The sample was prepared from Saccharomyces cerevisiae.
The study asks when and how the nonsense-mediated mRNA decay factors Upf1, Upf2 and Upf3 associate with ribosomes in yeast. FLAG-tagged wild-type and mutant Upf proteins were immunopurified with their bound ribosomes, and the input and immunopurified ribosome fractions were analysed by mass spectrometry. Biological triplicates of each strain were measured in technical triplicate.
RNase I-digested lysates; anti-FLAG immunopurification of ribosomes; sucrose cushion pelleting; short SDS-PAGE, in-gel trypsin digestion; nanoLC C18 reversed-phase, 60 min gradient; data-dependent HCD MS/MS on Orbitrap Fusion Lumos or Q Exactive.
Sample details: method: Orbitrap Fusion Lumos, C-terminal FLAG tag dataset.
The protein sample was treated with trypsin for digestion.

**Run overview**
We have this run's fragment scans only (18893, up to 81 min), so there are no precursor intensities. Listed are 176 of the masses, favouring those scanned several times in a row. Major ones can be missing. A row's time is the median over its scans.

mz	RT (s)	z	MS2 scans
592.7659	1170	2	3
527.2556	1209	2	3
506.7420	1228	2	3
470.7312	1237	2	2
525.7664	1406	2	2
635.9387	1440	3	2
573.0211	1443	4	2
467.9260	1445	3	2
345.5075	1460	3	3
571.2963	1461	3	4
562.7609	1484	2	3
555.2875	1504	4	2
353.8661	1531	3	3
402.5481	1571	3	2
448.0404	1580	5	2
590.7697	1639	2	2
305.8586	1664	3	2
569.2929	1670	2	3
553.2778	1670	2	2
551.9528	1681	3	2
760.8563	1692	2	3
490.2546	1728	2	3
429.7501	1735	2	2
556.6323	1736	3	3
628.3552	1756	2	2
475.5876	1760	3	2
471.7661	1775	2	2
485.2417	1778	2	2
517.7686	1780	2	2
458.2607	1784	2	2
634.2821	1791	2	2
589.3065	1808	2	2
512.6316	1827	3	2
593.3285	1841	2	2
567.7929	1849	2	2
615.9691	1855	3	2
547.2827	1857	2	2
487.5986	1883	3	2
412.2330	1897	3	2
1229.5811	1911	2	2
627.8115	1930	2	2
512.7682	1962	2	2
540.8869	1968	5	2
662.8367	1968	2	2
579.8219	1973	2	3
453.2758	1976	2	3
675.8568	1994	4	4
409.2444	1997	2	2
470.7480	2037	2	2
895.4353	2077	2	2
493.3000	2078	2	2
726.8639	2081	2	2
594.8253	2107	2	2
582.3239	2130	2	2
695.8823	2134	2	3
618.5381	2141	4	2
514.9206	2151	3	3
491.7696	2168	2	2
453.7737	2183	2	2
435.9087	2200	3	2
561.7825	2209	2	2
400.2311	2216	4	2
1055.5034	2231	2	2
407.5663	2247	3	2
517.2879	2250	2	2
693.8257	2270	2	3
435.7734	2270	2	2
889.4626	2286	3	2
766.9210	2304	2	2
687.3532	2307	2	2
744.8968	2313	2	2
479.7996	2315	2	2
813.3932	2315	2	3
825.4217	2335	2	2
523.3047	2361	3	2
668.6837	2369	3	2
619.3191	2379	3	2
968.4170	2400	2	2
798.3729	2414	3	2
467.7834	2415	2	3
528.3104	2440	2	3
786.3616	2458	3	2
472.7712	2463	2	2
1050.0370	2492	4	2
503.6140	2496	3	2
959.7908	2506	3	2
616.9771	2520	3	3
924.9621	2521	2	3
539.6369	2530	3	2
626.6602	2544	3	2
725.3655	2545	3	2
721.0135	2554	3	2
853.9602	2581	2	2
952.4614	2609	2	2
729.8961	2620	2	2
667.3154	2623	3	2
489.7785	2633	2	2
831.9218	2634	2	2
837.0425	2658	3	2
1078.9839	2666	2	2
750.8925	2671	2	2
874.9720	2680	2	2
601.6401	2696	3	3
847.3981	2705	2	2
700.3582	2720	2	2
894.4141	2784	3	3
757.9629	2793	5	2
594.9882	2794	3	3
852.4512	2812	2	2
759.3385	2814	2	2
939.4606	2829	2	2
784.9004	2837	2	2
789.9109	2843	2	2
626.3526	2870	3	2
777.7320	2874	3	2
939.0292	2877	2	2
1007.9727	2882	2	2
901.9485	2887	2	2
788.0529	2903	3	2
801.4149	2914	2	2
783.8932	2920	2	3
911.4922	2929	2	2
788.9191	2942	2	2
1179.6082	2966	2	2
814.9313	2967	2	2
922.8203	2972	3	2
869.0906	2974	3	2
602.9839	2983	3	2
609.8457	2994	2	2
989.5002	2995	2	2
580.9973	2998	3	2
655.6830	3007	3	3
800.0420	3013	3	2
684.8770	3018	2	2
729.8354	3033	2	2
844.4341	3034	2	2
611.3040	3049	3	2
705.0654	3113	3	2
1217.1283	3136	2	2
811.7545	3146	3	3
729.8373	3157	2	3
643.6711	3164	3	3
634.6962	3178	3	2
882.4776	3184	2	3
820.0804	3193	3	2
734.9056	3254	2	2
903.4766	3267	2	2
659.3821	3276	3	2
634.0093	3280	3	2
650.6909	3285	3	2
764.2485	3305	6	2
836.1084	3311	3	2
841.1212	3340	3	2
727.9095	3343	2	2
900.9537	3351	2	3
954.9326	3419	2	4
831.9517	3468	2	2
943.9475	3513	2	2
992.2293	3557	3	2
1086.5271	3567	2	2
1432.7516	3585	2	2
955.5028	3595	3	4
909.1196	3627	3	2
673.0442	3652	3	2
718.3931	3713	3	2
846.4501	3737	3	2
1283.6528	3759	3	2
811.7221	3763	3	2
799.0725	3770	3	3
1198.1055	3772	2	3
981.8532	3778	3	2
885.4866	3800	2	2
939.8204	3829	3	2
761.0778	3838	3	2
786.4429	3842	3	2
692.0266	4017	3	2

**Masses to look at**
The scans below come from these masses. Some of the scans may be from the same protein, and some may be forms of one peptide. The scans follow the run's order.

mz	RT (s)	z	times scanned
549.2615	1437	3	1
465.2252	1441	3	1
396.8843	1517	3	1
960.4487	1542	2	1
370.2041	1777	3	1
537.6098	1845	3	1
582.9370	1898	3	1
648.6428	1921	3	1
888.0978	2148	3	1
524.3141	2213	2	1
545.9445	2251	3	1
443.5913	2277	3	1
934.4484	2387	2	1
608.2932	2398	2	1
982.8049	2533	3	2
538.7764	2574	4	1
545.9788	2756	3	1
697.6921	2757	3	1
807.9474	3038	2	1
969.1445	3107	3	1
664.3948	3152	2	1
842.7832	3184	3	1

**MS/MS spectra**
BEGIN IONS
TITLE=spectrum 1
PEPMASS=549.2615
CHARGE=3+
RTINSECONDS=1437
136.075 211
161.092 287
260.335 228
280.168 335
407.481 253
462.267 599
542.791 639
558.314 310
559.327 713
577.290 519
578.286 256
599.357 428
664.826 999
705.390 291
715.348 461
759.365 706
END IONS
Hits: {"[Acetyl]-SSTDEHIEKDISSR": "very likely, 90%"}
Protein: ATP-dependent permease PDR12 (PDR12, Q02785)
Peaks accounted for: 462.267 is y4+, 542.791 is y9++, 577.290 is y5+, 664.826 is y11++, 705.390 is y6+, 715.348 is y12++

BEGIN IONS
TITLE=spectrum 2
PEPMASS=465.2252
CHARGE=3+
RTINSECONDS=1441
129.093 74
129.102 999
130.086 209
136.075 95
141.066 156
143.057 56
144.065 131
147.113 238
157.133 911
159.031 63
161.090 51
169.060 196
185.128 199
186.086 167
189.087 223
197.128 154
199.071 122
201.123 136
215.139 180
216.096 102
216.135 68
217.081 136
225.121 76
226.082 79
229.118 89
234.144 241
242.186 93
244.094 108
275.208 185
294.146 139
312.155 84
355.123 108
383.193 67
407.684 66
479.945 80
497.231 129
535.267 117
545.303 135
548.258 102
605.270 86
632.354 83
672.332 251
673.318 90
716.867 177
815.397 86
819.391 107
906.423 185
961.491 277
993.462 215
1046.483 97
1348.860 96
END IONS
Hits: {"ALDTSSFHDSVSK": "near certain, 99%"}
Protein: Phosphatidylinositol N-acetylglucosaminyltransferase GPI3 subunit (SPT14, P32363)
Peaks accounted for: 129.102 is y1-H2O+, 130.086 is y1-NH3+, 147.113 is y1+, 157.133 is a2+, 185.128 is b2+, 216.135 is y2-H2O+, 234.144 is y2+, 383.193 is b4-H2O+, 497.231 is y9++, 535.267 is y5+, 605.270 is y11++, 672.332 is y6+, 819.391 is y7+, 906.423 is y8+, 993.462 is y9+

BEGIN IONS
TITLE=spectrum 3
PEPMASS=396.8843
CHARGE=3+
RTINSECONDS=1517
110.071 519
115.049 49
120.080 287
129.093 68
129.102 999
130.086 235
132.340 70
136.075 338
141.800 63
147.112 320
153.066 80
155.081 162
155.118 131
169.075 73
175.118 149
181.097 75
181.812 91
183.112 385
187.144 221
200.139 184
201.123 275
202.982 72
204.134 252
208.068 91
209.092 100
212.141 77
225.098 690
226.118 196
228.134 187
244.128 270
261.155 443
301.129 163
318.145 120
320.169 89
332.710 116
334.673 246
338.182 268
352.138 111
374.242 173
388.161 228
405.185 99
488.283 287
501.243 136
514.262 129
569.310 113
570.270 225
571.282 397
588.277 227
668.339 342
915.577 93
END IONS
Hits: {"LSHYSINLNK": "near certain, 99%"}
Protein: Protein transport protein SEC39 (SEC39, Q12745)
Peaks accounted for: 110.071 is imm H, 129.102 is y1-H2O+, 130.086 is y1-NH3+, 136.075 is imm Y, 147.112 is y1+, 183.112 is b2-H2O+, 201.123 is b2+, 244.128 is y2-NH3+, 261.155 is y2+, 320.169 is b3-H2O+, 338.182 is b3+, 374.242 is y3+, 388.161 is int. SHY, 488.283 is y4+, 501.243 is b4+, 570.270 is b5-H2O+, 588.277 is b5+

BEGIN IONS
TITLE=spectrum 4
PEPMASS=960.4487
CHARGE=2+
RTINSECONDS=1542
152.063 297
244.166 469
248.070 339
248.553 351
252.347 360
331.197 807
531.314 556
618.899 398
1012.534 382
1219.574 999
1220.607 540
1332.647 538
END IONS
Hits: {"TAGDDGALDQTENTSISPK": "very likely, 90%"}
Protein: Suppressor of mar1-1 protein (SUM1, P46676)
Peaks accounted for: 244.166 is y2+, 331.197 is y3+, 531.314 is y5+, 1219.574 is y11+, 1332.647 is y12+

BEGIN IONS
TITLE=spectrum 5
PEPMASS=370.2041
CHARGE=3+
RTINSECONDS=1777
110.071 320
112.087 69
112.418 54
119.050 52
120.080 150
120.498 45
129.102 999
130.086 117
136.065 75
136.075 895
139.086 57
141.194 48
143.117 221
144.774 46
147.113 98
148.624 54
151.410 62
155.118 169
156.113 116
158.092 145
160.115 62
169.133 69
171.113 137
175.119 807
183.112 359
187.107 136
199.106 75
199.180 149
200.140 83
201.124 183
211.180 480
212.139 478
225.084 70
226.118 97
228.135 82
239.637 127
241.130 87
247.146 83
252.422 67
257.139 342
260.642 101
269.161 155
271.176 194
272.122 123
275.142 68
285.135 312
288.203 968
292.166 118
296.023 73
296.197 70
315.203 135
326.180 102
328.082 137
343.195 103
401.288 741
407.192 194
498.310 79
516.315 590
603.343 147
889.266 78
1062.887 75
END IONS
Hits: {"YKDVSDLIR": "near certain, 98%"}
Protein: Cohesin subunit SCC3 (IRR1, P40541)
Peaks accounted for: 112.087 is imm R-NH3, 136.075 is imm Y, 158.092 is y1-NH3+, 175.119 is y1+, 187.107 is int. VS, 271.176 is y2-NH3+, 275.142 is b2-NH3+, 288.203 is y2+, 292.166 is b2+, 343.195 is y6-NH3++, 401.288 is y3+, 407.192 is b3+, 498.310 is y4-H2O+, 516.315 is y4+, 603.343 is y5+

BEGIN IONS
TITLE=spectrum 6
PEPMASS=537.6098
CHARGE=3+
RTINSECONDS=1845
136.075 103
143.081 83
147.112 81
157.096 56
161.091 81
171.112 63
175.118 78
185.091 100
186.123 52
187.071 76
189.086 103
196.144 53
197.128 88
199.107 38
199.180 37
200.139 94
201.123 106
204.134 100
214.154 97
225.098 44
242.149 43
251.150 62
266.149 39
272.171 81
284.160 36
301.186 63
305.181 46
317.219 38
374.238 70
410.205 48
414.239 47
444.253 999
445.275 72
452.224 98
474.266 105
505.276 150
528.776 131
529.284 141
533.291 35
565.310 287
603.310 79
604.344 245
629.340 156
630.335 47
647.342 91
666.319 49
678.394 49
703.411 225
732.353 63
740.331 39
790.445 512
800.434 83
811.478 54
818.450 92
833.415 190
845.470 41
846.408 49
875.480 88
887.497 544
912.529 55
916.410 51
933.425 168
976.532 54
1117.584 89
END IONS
Hits: {"HLSNILSNEEGIER": "near certain, 99%"}
Protein: ATP-dependent permease PDR12 (PDR12, Q02785)
Peaks accounted for: 175.118 is y1+, 251.150 is b2+, 452.224 is b4+, 474.266 is y4+, 565.310 is b5+, 603.310 is y5+, 678.394 is b6+, 732.353 is y6+, 916.410 is y8-NH3+, 933.425 is y8+

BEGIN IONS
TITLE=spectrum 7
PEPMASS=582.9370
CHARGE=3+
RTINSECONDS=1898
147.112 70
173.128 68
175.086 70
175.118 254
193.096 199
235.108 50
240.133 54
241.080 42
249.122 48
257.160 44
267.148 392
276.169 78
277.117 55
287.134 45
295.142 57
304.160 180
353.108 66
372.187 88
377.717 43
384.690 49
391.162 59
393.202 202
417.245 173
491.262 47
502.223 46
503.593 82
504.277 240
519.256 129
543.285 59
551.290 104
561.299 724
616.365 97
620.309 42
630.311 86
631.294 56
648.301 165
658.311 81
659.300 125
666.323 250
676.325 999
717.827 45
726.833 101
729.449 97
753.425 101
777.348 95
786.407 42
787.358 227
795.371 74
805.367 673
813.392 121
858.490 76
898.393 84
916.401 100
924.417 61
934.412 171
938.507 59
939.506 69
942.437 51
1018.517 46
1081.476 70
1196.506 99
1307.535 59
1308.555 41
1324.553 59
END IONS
Hits: {"DPMMEPIVSADGLSER": "very likely, 85%", "something else": "long shot, 15%"}
Protein: General negative regulator of transcription subunit 2 (CDC36, P06100)
Peaks accounted for: 175.118 is y1+, 287.134 is y2-NH3+, 304.160 is y2+, 504.277 is y4+, 543.285 is y5-H2O+, 561.299 is y5+, 658.311 is y6-H2O+, 659.300 is y6-NH3+, 676.325 is y6+

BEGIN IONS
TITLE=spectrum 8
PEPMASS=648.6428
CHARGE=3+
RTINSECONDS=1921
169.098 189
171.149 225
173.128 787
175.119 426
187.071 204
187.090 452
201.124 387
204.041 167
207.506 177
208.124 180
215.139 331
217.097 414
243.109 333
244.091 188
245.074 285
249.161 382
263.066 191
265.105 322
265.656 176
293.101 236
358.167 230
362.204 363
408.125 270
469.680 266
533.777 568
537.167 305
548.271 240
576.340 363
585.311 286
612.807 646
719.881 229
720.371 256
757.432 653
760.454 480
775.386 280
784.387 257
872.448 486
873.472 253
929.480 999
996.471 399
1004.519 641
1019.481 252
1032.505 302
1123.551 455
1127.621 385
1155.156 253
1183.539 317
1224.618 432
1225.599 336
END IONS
Hits: {"FNDETITGHGN[Deamidated]GNGGALLR": "near certain, 98%"}
Protein: Protein BIM1 (BIM1, P40013)
Peaks accounted for: 175.119 is y1+, 533.777 is y11++, 612.807 is y13++, 719.881 is y15++, 757.432 is y8+, 775.386 is y16-H2O++, 784.387 is y16++, 872.448 is y9+, 929.480 is y10+, 1123.551 is y12+, 1224.618 is y13+

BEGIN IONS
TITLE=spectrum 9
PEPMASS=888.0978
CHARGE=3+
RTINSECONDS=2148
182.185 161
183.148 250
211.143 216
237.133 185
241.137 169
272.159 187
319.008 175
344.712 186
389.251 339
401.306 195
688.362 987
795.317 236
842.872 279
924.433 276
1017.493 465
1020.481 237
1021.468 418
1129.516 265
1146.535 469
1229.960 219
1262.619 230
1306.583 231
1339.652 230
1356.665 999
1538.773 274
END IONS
Hits: {"KTPGDEETTTFVPLENSQPSDTIR": "toss-up, 60%", "something else": "toss-up, 40%"}
Protein: Suppressor of mar1-1 protein (SUM1, P46676), if the peptide is right
Peaks accounted for: 183.148 is int. PL-CO, 211.143 is int. PL, 389.251 is y3+, 688.362 is y6+, 1017.493 is y9+, 1129.516 is y10-NH3+, 1146.535 is y10+, 1339.652 is y12-NH3+, 1356.665 is y12+

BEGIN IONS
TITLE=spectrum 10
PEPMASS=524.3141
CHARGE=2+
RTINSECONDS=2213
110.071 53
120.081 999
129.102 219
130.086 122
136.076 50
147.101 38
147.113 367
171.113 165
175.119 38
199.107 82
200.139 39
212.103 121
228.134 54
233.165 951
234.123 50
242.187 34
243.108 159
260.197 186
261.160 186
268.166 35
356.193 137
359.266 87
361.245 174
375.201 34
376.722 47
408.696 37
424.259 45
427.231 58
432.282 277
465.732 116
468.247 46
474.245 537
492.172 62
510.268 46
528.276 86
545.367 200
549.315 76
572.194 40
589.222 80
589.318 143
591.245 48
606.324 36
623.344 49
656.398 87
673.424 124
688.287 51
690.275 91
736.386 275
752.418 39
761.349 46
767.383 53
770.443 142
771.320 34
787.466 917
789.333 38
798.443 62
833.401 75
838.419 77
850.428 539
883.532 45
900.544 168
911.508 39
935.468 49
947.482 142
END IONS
Hits: {"FLNQIATLK": "near certain, 99%"}
Protein: Cohesin subunit SCC3 (IRR1, P40541)
Peaks accounted for: 120.081 is imm F, 129.102 is y1-H2O+, 130.086 is y1-NH3+, 147.113 is y1+, 200.139 is int. LN-CO, 228.134 is int. LN, 233.165 is a2+, 242.187 is y2-H2O+, 243.108 is int. NQ, 260.197 is y2+, 261.160 is b2+, 356.193 is int. LNQ, 361.245 is y3+, 375.201 is b3+, 427.231 is int. NQIA, 432.282 is y4+, 545.367 is y5+, 656.398 is y6-NH3+, 673.424 is y6+, 770.443 is y7-NH3+, 787.466 is y7+, 883.532 is y8-NH3+, 900.544 is y8+
Probable second peptide in the scan: TPNFDDVLK (2+), giving 199.107 is b2+, 359.266 is y3+, 589.318 is y5+, 690.275 is b6+, 736.386 is y6+, 850.428 is y7+, 947.482 is y8+

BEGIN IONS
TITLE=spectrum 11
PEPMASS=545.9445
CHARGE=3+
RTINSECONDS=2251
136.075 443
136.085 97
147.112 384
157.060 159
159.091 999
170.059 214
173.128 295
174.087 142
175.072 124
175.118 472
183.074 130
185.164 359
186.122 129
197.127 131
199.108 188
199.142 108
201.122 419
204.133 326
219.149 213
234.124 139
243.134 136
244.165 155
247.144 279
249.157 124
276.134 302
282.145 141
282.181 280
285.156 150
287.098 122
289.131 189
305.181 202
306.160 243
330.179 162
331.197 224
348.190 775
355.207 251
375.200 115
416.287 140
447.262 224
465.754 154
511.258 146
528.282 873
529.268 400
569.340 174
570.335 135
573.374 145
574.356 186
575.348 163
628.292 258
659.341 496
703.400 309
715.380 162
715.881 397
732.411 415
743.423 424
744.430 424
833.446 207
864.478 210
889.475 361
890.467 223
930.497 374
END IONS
Hits: {"WFVGDTPTYTIHAK": "very likely, 90%"}
Protein: Beta-glucan synthesis-associated protein KRE6 (KRE6, P32486)
Peaks accounted for: 136.075 is imm Y, 147.112 is y1+, 159.091 is imm W, 201.122 is y2-NH3+, 306.160 is a2+, 355.207 is y3+, 465.754 is y8++, 569.340 is y5+, 715.380 is y6-NH3+, 833.446 is y7+, 930.497 is y8+

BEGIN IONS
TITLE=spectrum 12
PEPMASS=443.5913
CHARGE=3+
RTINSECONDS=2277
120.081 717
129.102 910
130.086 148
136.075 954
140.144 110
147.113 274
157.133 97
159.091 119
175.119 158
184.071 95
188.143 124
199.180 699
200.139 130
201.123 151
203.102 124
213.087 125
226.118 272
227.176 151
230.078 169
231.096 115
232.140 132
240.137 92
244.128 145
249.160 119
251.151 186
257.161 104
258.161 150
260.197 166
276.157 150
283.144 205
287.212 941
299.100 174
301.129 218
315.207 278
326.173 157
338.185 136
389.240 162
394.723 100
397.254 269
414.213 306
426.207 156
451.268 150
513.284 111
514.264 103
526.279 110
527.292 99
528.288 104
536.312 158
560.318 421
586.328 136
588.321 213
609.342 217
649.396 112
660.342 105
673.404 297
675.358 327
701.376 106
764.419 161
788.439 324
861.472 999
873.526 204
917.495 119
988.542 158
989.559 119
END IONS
Hits: {"ILNDSLIYHLK": "near certain, 99%"}
Protein: Cohesin subunit SCC3 (IRR1, P40541)
Peaks accounted for: 129.102 is y1-H2O+, 130.086 is y1-NH3+, 136.075 is imm Y, 147.113 is y1+, 199.180 is a2+, 227.176 is b2+, 260.197 is y2+, 397.254 is y3+, 414.213 is int. IYH, 526.279 is b9-H2O++, 560.318 is y4+, 673.404 is y5+, 873.526 is y7+, 988.542 is y8+

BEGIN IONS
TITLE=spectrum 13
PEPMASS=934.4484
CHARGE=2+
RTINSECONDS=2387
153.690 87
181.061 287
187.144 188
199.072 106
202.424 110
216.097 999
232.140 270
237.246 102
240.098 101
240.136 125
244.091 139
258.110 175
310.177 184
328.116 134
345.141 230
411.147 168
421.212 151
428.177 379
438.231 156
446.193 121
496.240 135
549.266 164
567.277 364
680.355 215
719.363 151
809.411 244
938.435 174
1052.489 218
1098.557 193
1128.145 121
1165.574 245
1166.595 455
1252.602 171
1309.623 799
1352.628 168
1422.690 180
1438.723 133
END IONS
Hits: {"SQETIGSLNEEIEQYK": "near certain, 99%"}
Protein: Protein BIM1 (BIM1, P40013)
Peaks accounted for: 199.072 is b2-NH3+, 216.097 is b2+, 240.098 is int. QE-H2O, 244.091 is int. NE, 258.110 is int. QE, 310.177 is y2+, 328.116 is b3-NH3+, 345.141 is b3+, 421.212 is y3-NH3+, 428.177 is b4-H2O+, 438.231 is y3+, 446.193 is b4+, 549.266 is y4-H2O+, 567.277 is y4+, 680.355 is y5+, 809.411 is y6+, 938.435 is y7+, 1052.489 is y8+, 1165.574 is y9+, 1252.602 is y10+, 1309.623 is y11+, 1422.690 is y12+

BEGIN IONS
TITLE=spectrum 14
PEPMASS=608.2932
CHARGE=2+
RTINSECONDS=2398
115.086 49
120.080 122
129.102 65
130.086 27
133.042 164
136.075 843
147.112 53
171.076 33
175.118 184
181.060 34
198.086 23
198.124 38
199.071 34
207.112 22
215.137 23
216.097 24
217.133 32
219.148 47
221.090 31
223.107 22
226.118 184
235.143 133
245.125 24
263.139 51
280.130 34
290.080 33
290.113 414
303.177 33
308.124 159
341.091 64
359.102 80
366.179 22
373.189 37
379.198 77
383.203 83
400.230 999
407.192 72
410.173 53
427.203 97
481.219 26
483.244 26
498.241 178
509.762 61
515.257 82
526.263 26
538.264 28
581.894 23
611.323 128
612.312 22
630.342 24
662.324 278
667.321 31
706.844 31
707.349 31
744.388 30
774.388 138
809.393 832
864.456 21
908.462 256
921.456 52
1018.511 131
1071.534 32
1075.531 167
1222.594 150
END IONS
Hits: {"GSYVFFDPQR": "near certain, 99%"}
Protein: General negative regulator of transcription subunit 2 (CDC36, P06100)
Peaks accounted for: 120.080 is imm F, 136.075 is imm Y, 175.118 is y1+, 198.124 is int. PQ-CO, 226.118 is int. PQ, 235.143 is int. YV-CO, 263.139 is int. YV, 280.130 is a3+, 290.113 is b3-H2O+, 303.177 is y2+, 308.124 is b3+, 379.198 is a4+, 383.203 is y3-NH3+, 400.230 is y3+, 407.192 is b4+, 410.173 is int. FFD, 515.257 is y4+, 662.324 is y5+, 809.393 is y6+, 908.462 is y7+, 1071.534 is y8+

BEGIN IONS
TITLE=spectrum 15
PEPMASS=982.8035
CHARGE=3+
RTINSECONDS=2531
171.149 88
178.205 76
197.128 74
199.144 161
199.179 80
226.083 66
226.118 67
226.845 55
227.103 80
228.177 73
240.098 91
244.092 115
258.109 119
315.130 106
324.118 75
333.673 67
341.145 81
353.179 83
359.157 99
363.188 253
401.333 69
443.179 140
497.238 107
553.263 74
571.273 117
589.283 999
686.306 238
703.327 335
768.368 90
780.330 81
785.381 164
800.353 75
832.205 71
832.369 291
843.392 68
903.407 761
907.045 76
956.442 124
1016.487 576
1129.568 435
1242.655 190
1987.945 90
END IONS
Hits: {"GVDKDGNVGNFNETEQILLAENPESEK": "very likely, 90%"}
Protein: Phosphatidylinositol-3-phosphatase SAC1 (SAC1, P32368)
Peaks accounted for: 226.083 is int. NE-H2O, 227.103 is int. PE, 240.098 is int. EQ-H2O, 244.092 is int. NE, 258.109 is int. EQ, 315.130 is int. AEN, 341.145 is int. ENP, 359.157 is int. DKD, 363.188 is y3+, 443.179 is int. PESE, 497.238 is b5-H2O+, 571.273 is y5-H2O+, 589.283 is y5+, 686.306 is b7+, 703.327 is y6+, 780.330 is b15-NH3++, 785.381 is b8+, 832.369 is y7+, 903.407 is y8+, 956.442 is b10+, 1016.487 is y9+, 1129.568 is y10+, 1242.655 is y11+

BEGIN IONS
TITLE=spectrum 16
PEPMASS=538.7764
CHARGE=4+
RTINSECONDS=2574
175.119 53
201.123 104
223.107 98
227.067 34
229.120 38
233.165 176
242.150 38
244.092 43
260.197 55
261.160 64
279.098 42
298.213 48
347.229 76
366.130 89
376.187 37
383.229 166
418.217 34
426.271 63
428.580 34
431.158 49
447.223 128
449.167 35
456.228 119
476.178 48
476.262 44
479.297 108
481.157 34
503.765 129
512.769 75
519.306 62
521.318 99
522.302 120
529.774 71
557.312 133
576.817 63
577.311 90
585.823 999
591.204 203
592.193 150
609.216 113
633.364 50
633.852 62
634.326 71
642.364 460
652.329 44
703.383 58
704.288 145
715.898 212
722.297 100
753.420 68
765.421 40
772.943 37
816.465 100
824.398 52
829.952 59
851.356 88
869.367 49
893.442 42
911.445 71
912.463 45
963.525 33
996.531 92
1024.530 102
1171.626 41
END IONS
Hits: {"QDSYDLFLGGFRPHTASIK": "near certain, 99%"}
Protein: Phosphatidylinositol-3-phosphatase SAC1 (SAC1, P32368)
Peaks accounted for: 201.123 is y4-NH3++, 227.067 is b2-NH3+, 229.120 is int. DL, 233.165 is int. LF-CO, 244.092 is b2+, 260.197 is y2+, 261.160 is int. LF, 279.098 is int. YD, 347.229 is y3+, 366.130 is int. DSY, 376.187 is int. DLF, 418.217 is int. GGFR, 428.580 is y12+++, 476.178 is b4-H2O+, 481.157 is int. DSYD, 557.312 is y10++, 576.817 is y11-H2O++, 577.311 is y11-NH3++, 585.823 is y11++, 591.204 is b5-H2O+, 592.193 is b5-NH3+, 609.216 is b5+, 633.364 is y12-H2O++, 633.852 is y12-NH3++, 642.364 is y12++, 704.288 is b6-H2O+, 715.898 is y13++, 722.297 is b6+, 753.420 is y7+, 829.952 is y15++, 851.356 is b7-H2O+, 869.367 is b7+

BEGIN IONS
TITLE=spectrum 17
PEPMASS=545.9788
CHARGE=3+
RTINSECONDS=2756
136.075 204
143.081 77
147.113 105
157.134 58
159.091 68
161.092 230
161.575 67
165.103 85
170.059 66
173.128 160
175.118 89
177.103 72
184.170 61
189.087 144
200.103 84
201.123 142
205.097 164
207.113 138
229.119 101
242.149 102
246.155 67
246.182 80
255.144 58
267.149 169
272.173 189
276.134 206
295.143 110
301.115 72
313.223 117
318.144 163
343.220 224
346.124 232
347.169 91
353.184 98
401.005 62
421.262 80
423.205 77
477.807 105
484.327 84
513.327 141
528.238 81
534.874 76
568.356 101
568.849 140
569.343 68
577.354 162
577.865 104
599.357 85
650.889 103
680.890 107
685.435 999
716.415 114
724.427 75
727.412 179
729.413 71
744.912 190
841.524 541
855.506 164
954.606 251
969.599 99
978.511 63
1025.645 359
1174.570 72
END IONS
Hits: {"TSFFQALGVPTKIAR": "near certain, 99%"}
Protein: Large ribosomal subunit protein uL10 (RPP0, P05317)
Peaks accounted for: 161.092 is a2+, 175.118 is y1+, 189.087 is b2+, 200.103 is int. QA, 242.149 is int. ALG, 246.155 is y2+, 267.149 is int. FF-CO, 276.134 is int. FQ, 295.143 is int. FF, 313.223 is int. KIA, 318.144 is b3-H2O+, 343.220 is y6++, 347.169 is int. FQA, 421.262 is y8++, 423.205 is int. FFQ, 477.807 is y9++, 513.327 is y10++, 568.356 is y11-H2O++, 577.354 is y11++, 650.889 is y12++, 685.435 is y6+, 724.427 is y13++, 841.524 is y8+, 954.606 is y9+, 1025.645 is y10+

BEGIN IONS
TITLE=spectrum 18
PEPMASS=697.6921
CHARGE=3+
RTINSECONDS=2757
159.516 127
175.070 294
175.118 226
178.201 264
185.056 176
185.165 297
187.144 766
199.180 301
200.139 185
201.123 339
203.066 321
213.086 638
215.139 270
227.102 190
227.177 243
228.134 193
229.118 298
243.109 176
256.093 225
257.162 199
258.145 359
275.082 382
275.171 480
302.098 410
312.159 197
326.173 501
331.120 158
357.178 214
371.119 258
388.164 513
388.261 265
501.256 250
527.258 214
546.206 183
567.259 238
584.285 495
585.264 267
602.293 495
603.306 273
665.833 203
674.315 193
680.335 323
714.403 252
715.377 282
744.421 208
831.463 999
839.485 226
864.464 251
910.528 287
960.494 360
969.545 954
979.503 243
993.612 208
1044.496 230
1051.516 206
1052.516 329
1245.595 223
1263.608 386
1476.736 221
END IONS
Hits: {"TIC[Carbamidomethyl]NLLISDTESNELIQK": "near certain, 99%"}
Protein: Cohesin subunit SCC3 (IRR1, P40541)
Peaks accounted for: 187.144 is a2+, 215.139 is b2+, 257.162 is y2-H2O+, 258.145 is y2-NH3+, 275.171 is y2+, 357.178 is int. NEL, 388.164 is int. IC[Carbamidomethyl]N, 388.261 is y3+, 584.285 is b5-H2O+, 585.264 is b5-NH3+, 602.293 is b5+, 680.335 is y12-NH3++, 715.377 is b6+, 744.421 is y6+, 831.463 is y7+, 960.494 is y8+, 1245.595 is y11-H2O+, 1263.608 is y11+

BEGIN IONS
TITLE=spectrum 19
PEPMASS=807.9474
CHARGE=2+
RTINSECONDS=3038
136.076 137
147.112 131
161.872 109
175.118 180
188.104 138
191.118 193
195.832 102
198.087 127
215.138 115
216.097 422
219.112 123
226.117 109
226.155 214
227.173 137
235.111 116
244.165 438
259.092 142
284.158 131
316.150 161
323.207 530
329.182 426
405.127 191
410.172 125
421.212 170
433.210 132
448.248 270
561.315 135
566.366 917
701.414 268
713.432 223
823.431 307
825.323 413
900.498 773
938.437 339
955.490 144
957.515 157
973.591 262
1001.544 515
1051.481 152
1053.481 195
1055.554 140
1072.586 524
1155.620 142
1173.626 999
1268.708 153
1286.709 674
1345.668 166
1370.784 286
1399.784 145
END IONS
Hits: {"NTLLTATPIELIC[Carbamidomethyl]R": "near certain, 99%"}
Protein: Suppressor of mar1-1 protein (SUM1, P46676)
Peaks accounted for: 175.118 is y1+, 188.104 is a2+, 198.087 is b2-H2O+, 215.138 is int. TL, 216.097 is b2+, 227.173 is int. LL, 329.182 is b3+, 561.315 is y4+, 900.498 is y7+, 1001.544 is y8+, 1055.554 is y9-NH3+, 1072.586 is y9+, 1155.620 is y10-H2O+, 1173.626 is y10+, 1268.708 is y11-H2O+, 1286.709 is y11+, 1399.784 is y12+

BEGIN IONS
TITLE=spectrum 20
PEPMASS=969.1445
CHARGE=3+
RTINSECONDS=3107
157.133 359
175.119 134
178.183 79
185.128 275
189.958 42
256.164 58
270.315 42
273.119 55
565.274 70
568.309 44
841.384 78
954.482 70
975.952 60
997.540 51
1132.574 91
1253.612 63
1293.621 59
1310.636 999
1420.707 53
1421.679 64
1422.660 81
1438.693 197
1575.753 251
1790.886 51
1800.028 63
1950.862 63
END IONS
Hits: {"ALADSGQSILC[Carbamidomethyl]TIHQPSATLFEQFDR": "very likely, 90%"}
Protein: ATP-dependent permease PDR12 (PDR12, Q02785)
Peaks accounted for: 157.133 is a2+, 175.119 is y1+, 185.128 is b2+, 256.164 is b3+, 273.119 is y2-NH3+, 565.274 is y4+, 841.384 is y6+, 1310.636 is y11+, 1421.679 is y12-NH3+, 1438.693 is y12+, 1575.753 is y13+

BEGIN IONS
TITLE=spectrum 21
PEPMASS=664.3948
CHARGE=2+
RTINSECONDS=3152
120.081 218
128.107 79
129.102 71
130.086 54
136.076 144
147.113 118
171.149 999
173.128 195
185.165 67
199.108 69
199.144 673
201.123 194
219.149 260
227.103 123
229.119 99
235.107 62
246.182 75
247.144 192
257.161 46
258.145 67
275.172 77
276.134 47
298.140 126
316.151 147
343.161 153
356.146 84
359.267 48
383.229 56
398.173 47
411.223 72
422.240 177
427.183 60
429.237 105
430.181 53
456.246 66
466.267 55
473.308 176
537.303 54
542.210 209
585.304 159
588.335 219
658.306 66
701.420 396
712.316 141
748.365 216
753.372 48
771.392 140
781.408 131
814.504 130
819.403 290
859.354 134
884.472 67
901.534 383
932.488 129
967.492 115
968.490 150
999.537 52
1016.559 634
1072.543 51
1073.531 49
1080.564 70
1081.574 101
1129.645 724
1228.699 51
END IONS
Hits: {"VVIDSIIDNIVK": "near certain, 99%"}
Protein: Cohesin subunit SCC3 (IRR1, P40541)
Peaks accounted for: 129.102 is y1-H2O+, 130.086 is y1-NH3+, 147.113 is y1+, 171.149 is a2+, 173.128 is int. SI-CO, 199.144 is b2+, 201.123 is int. SI, 229.119 is int. ID, 246.182 is y2+, 298.140 is int. IDS-H2O, 316.151 is int. IDS, 343.161 is int. IDN, 359.267 is y3+, 429.237 is int. IDSI, 456.246 is int. IIDN, 473.308 is y4+, 588.335 is y5+, 701.420 is y6+, 814.504 is y7+, 901.534 is y8+, 999.537 is y9-NH3+, 1016.559 is y9+, 1129.645 is y10+

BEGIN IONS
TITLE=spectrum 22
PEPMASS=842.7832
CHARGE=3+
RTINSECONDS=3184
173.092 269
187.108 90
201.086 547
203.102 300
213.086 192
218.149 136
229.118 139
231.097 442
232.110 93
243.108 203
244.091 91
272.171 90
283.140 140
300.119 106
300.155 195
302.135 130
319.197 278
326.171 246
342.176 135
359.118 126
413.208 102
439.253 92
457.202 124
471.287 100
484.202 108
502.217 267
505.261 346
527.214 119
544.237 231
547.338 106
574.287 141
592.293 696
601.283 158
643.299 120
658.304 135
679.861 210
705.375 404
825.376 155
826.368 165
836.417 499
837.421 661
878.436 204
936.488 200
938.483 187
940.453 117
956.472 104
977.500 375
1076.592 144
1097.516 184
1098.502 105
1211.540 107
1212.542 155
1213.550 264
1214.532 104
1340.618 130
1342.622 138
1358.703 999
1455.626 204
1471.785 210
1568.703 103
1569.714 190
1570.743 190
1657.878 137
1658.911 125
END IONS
Hits: {"TELSPDIISVIPNAVVSEDFKPR": "very likely, 90%"}
Protein: Phosphatidylinositol N-acetylglucosaminyltransferase GPI3 subunit (SPT14, P32363)
Peaks accounted for: 203.102 is a2+, 213.086 is b2-H2O+, 231.097 is b2+, 272.171 is y2+, 283.140 is int. PNA, 300.119 is int. SPD, 326.171 is b3-H2O+, 413.208 is b4-H2O+, 439.253 is int. PDII, 547.338 is y4+, 643.299 is b6+, 679.861 is y12++, 878.436 is y7+, 938.483 is b9-H2O+, 977.500 is y8+, 1076.592 is y9+, 1358.703 is y12+, 1471.785 is y13+, 1657.878 is y15+

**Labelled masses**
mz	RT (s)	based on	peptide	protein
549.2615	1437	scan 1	[Acetyl]-SSTDEHIEKDISSR	PDR12
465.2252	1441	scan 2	ALDTSSFHDSVSK	SPT14
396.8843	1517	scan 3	LSHYSINLNK	SEC39
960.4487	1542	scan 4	TAGDDGALDQTENTSISPK	SUM1
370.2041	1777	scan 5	YKDVSDLIR	IRR1
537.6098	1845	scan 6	HLSNILSNEEGIER	PDR12
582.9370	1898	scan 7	DPMMEPIVSADGLSER	CDC36
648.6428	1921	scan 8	FNDETITGHGN[Deamidated]GNGGALLR	BIM1
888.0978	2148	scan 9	KTPGDEETTTFVPLENSQPSDTIR (uncertain)	SUM1, if the peptide is right
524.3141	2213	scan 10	FLNQIATLK	IRR1
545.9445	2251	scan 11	WFVGDTPTYTIHAK	KRE6
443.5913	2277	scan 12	ILNDSLIYHLK	IRR1
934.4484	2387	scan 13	SQETIGSLNEEIEQYK	BIM1
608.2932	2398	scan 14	GSYVFFDPQR	CDC36
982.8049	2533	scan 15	GVDKDGNVGNFNETEQILLAENPESEK	SAC1
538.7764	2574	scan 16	QDSYDLFLGGFRPHTASIK	SAC1
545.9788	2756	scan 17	TSFFQALGVPTKIAR	RPP0
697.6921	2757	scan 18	TIC[Carbamidomethyl]NLLISDTESNELIQK	IRR1
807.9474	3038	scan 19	NTLLTATPIELIC[Carbamidomethyl]R	SUM1
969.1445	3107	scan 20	ALADSGQSILC[Carbamidomethyl]TIHQPSATLFEQFDR	PDR12
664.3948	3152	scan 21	VVIDSIIDNIVK	IRR1
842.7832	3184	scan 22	TELSPDIISVIPNAVVSEDFKPR	SPT14

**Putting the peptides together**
- Scans 1, 6 and 20: 3 peptides of ATP-dependent permease PDR12 (PDR12, Q02785). These scans cover residues 2-15, 50-63 and 1028-1053 of its 1511 residues.
- Scans 2 and 22: 2 peptides of Phosphatidylinositol N-acetylglucosaminyltransferase GPI3 subunit (SPT14, P32363). These scans cover residues 166-188 and 348-360 of its 452 residues.
- Scans 4 and 19: 2 peptides of Suppressor of mar1-1 protein (SUM1, P46676). These scans cover residues 722-740 and 811-824 of its 1062 residues. Scan 9 may belong here too.
- Scans 5, 10, 12, 18 and 21: 5 peptides of Cohesin subunit SCC3 (IRR1, P40541). These scans cover residues 353-364, 371-379, 561-571, 602-619 and 770-778 of its 1150 residues.
- Scans 7 and 14: 2 peptides of General negative regulator of transcription subunit 2 (CDC36, P06100). These scans cover residues 150-175 of its 191 residues.
- Scans 8 and 13: 2 peptides of Protein BIM1 (BIM1, P40013). These scans cover residues 192-207 and 245-263 of its 344 residues.
- Scans 15 and 16: 2 peptides of Phosphatidylinositol-3-phosphatase SAC1 (SAC1, P32368). These scans cover residues 220-246 and 495-513 of its 623 residues.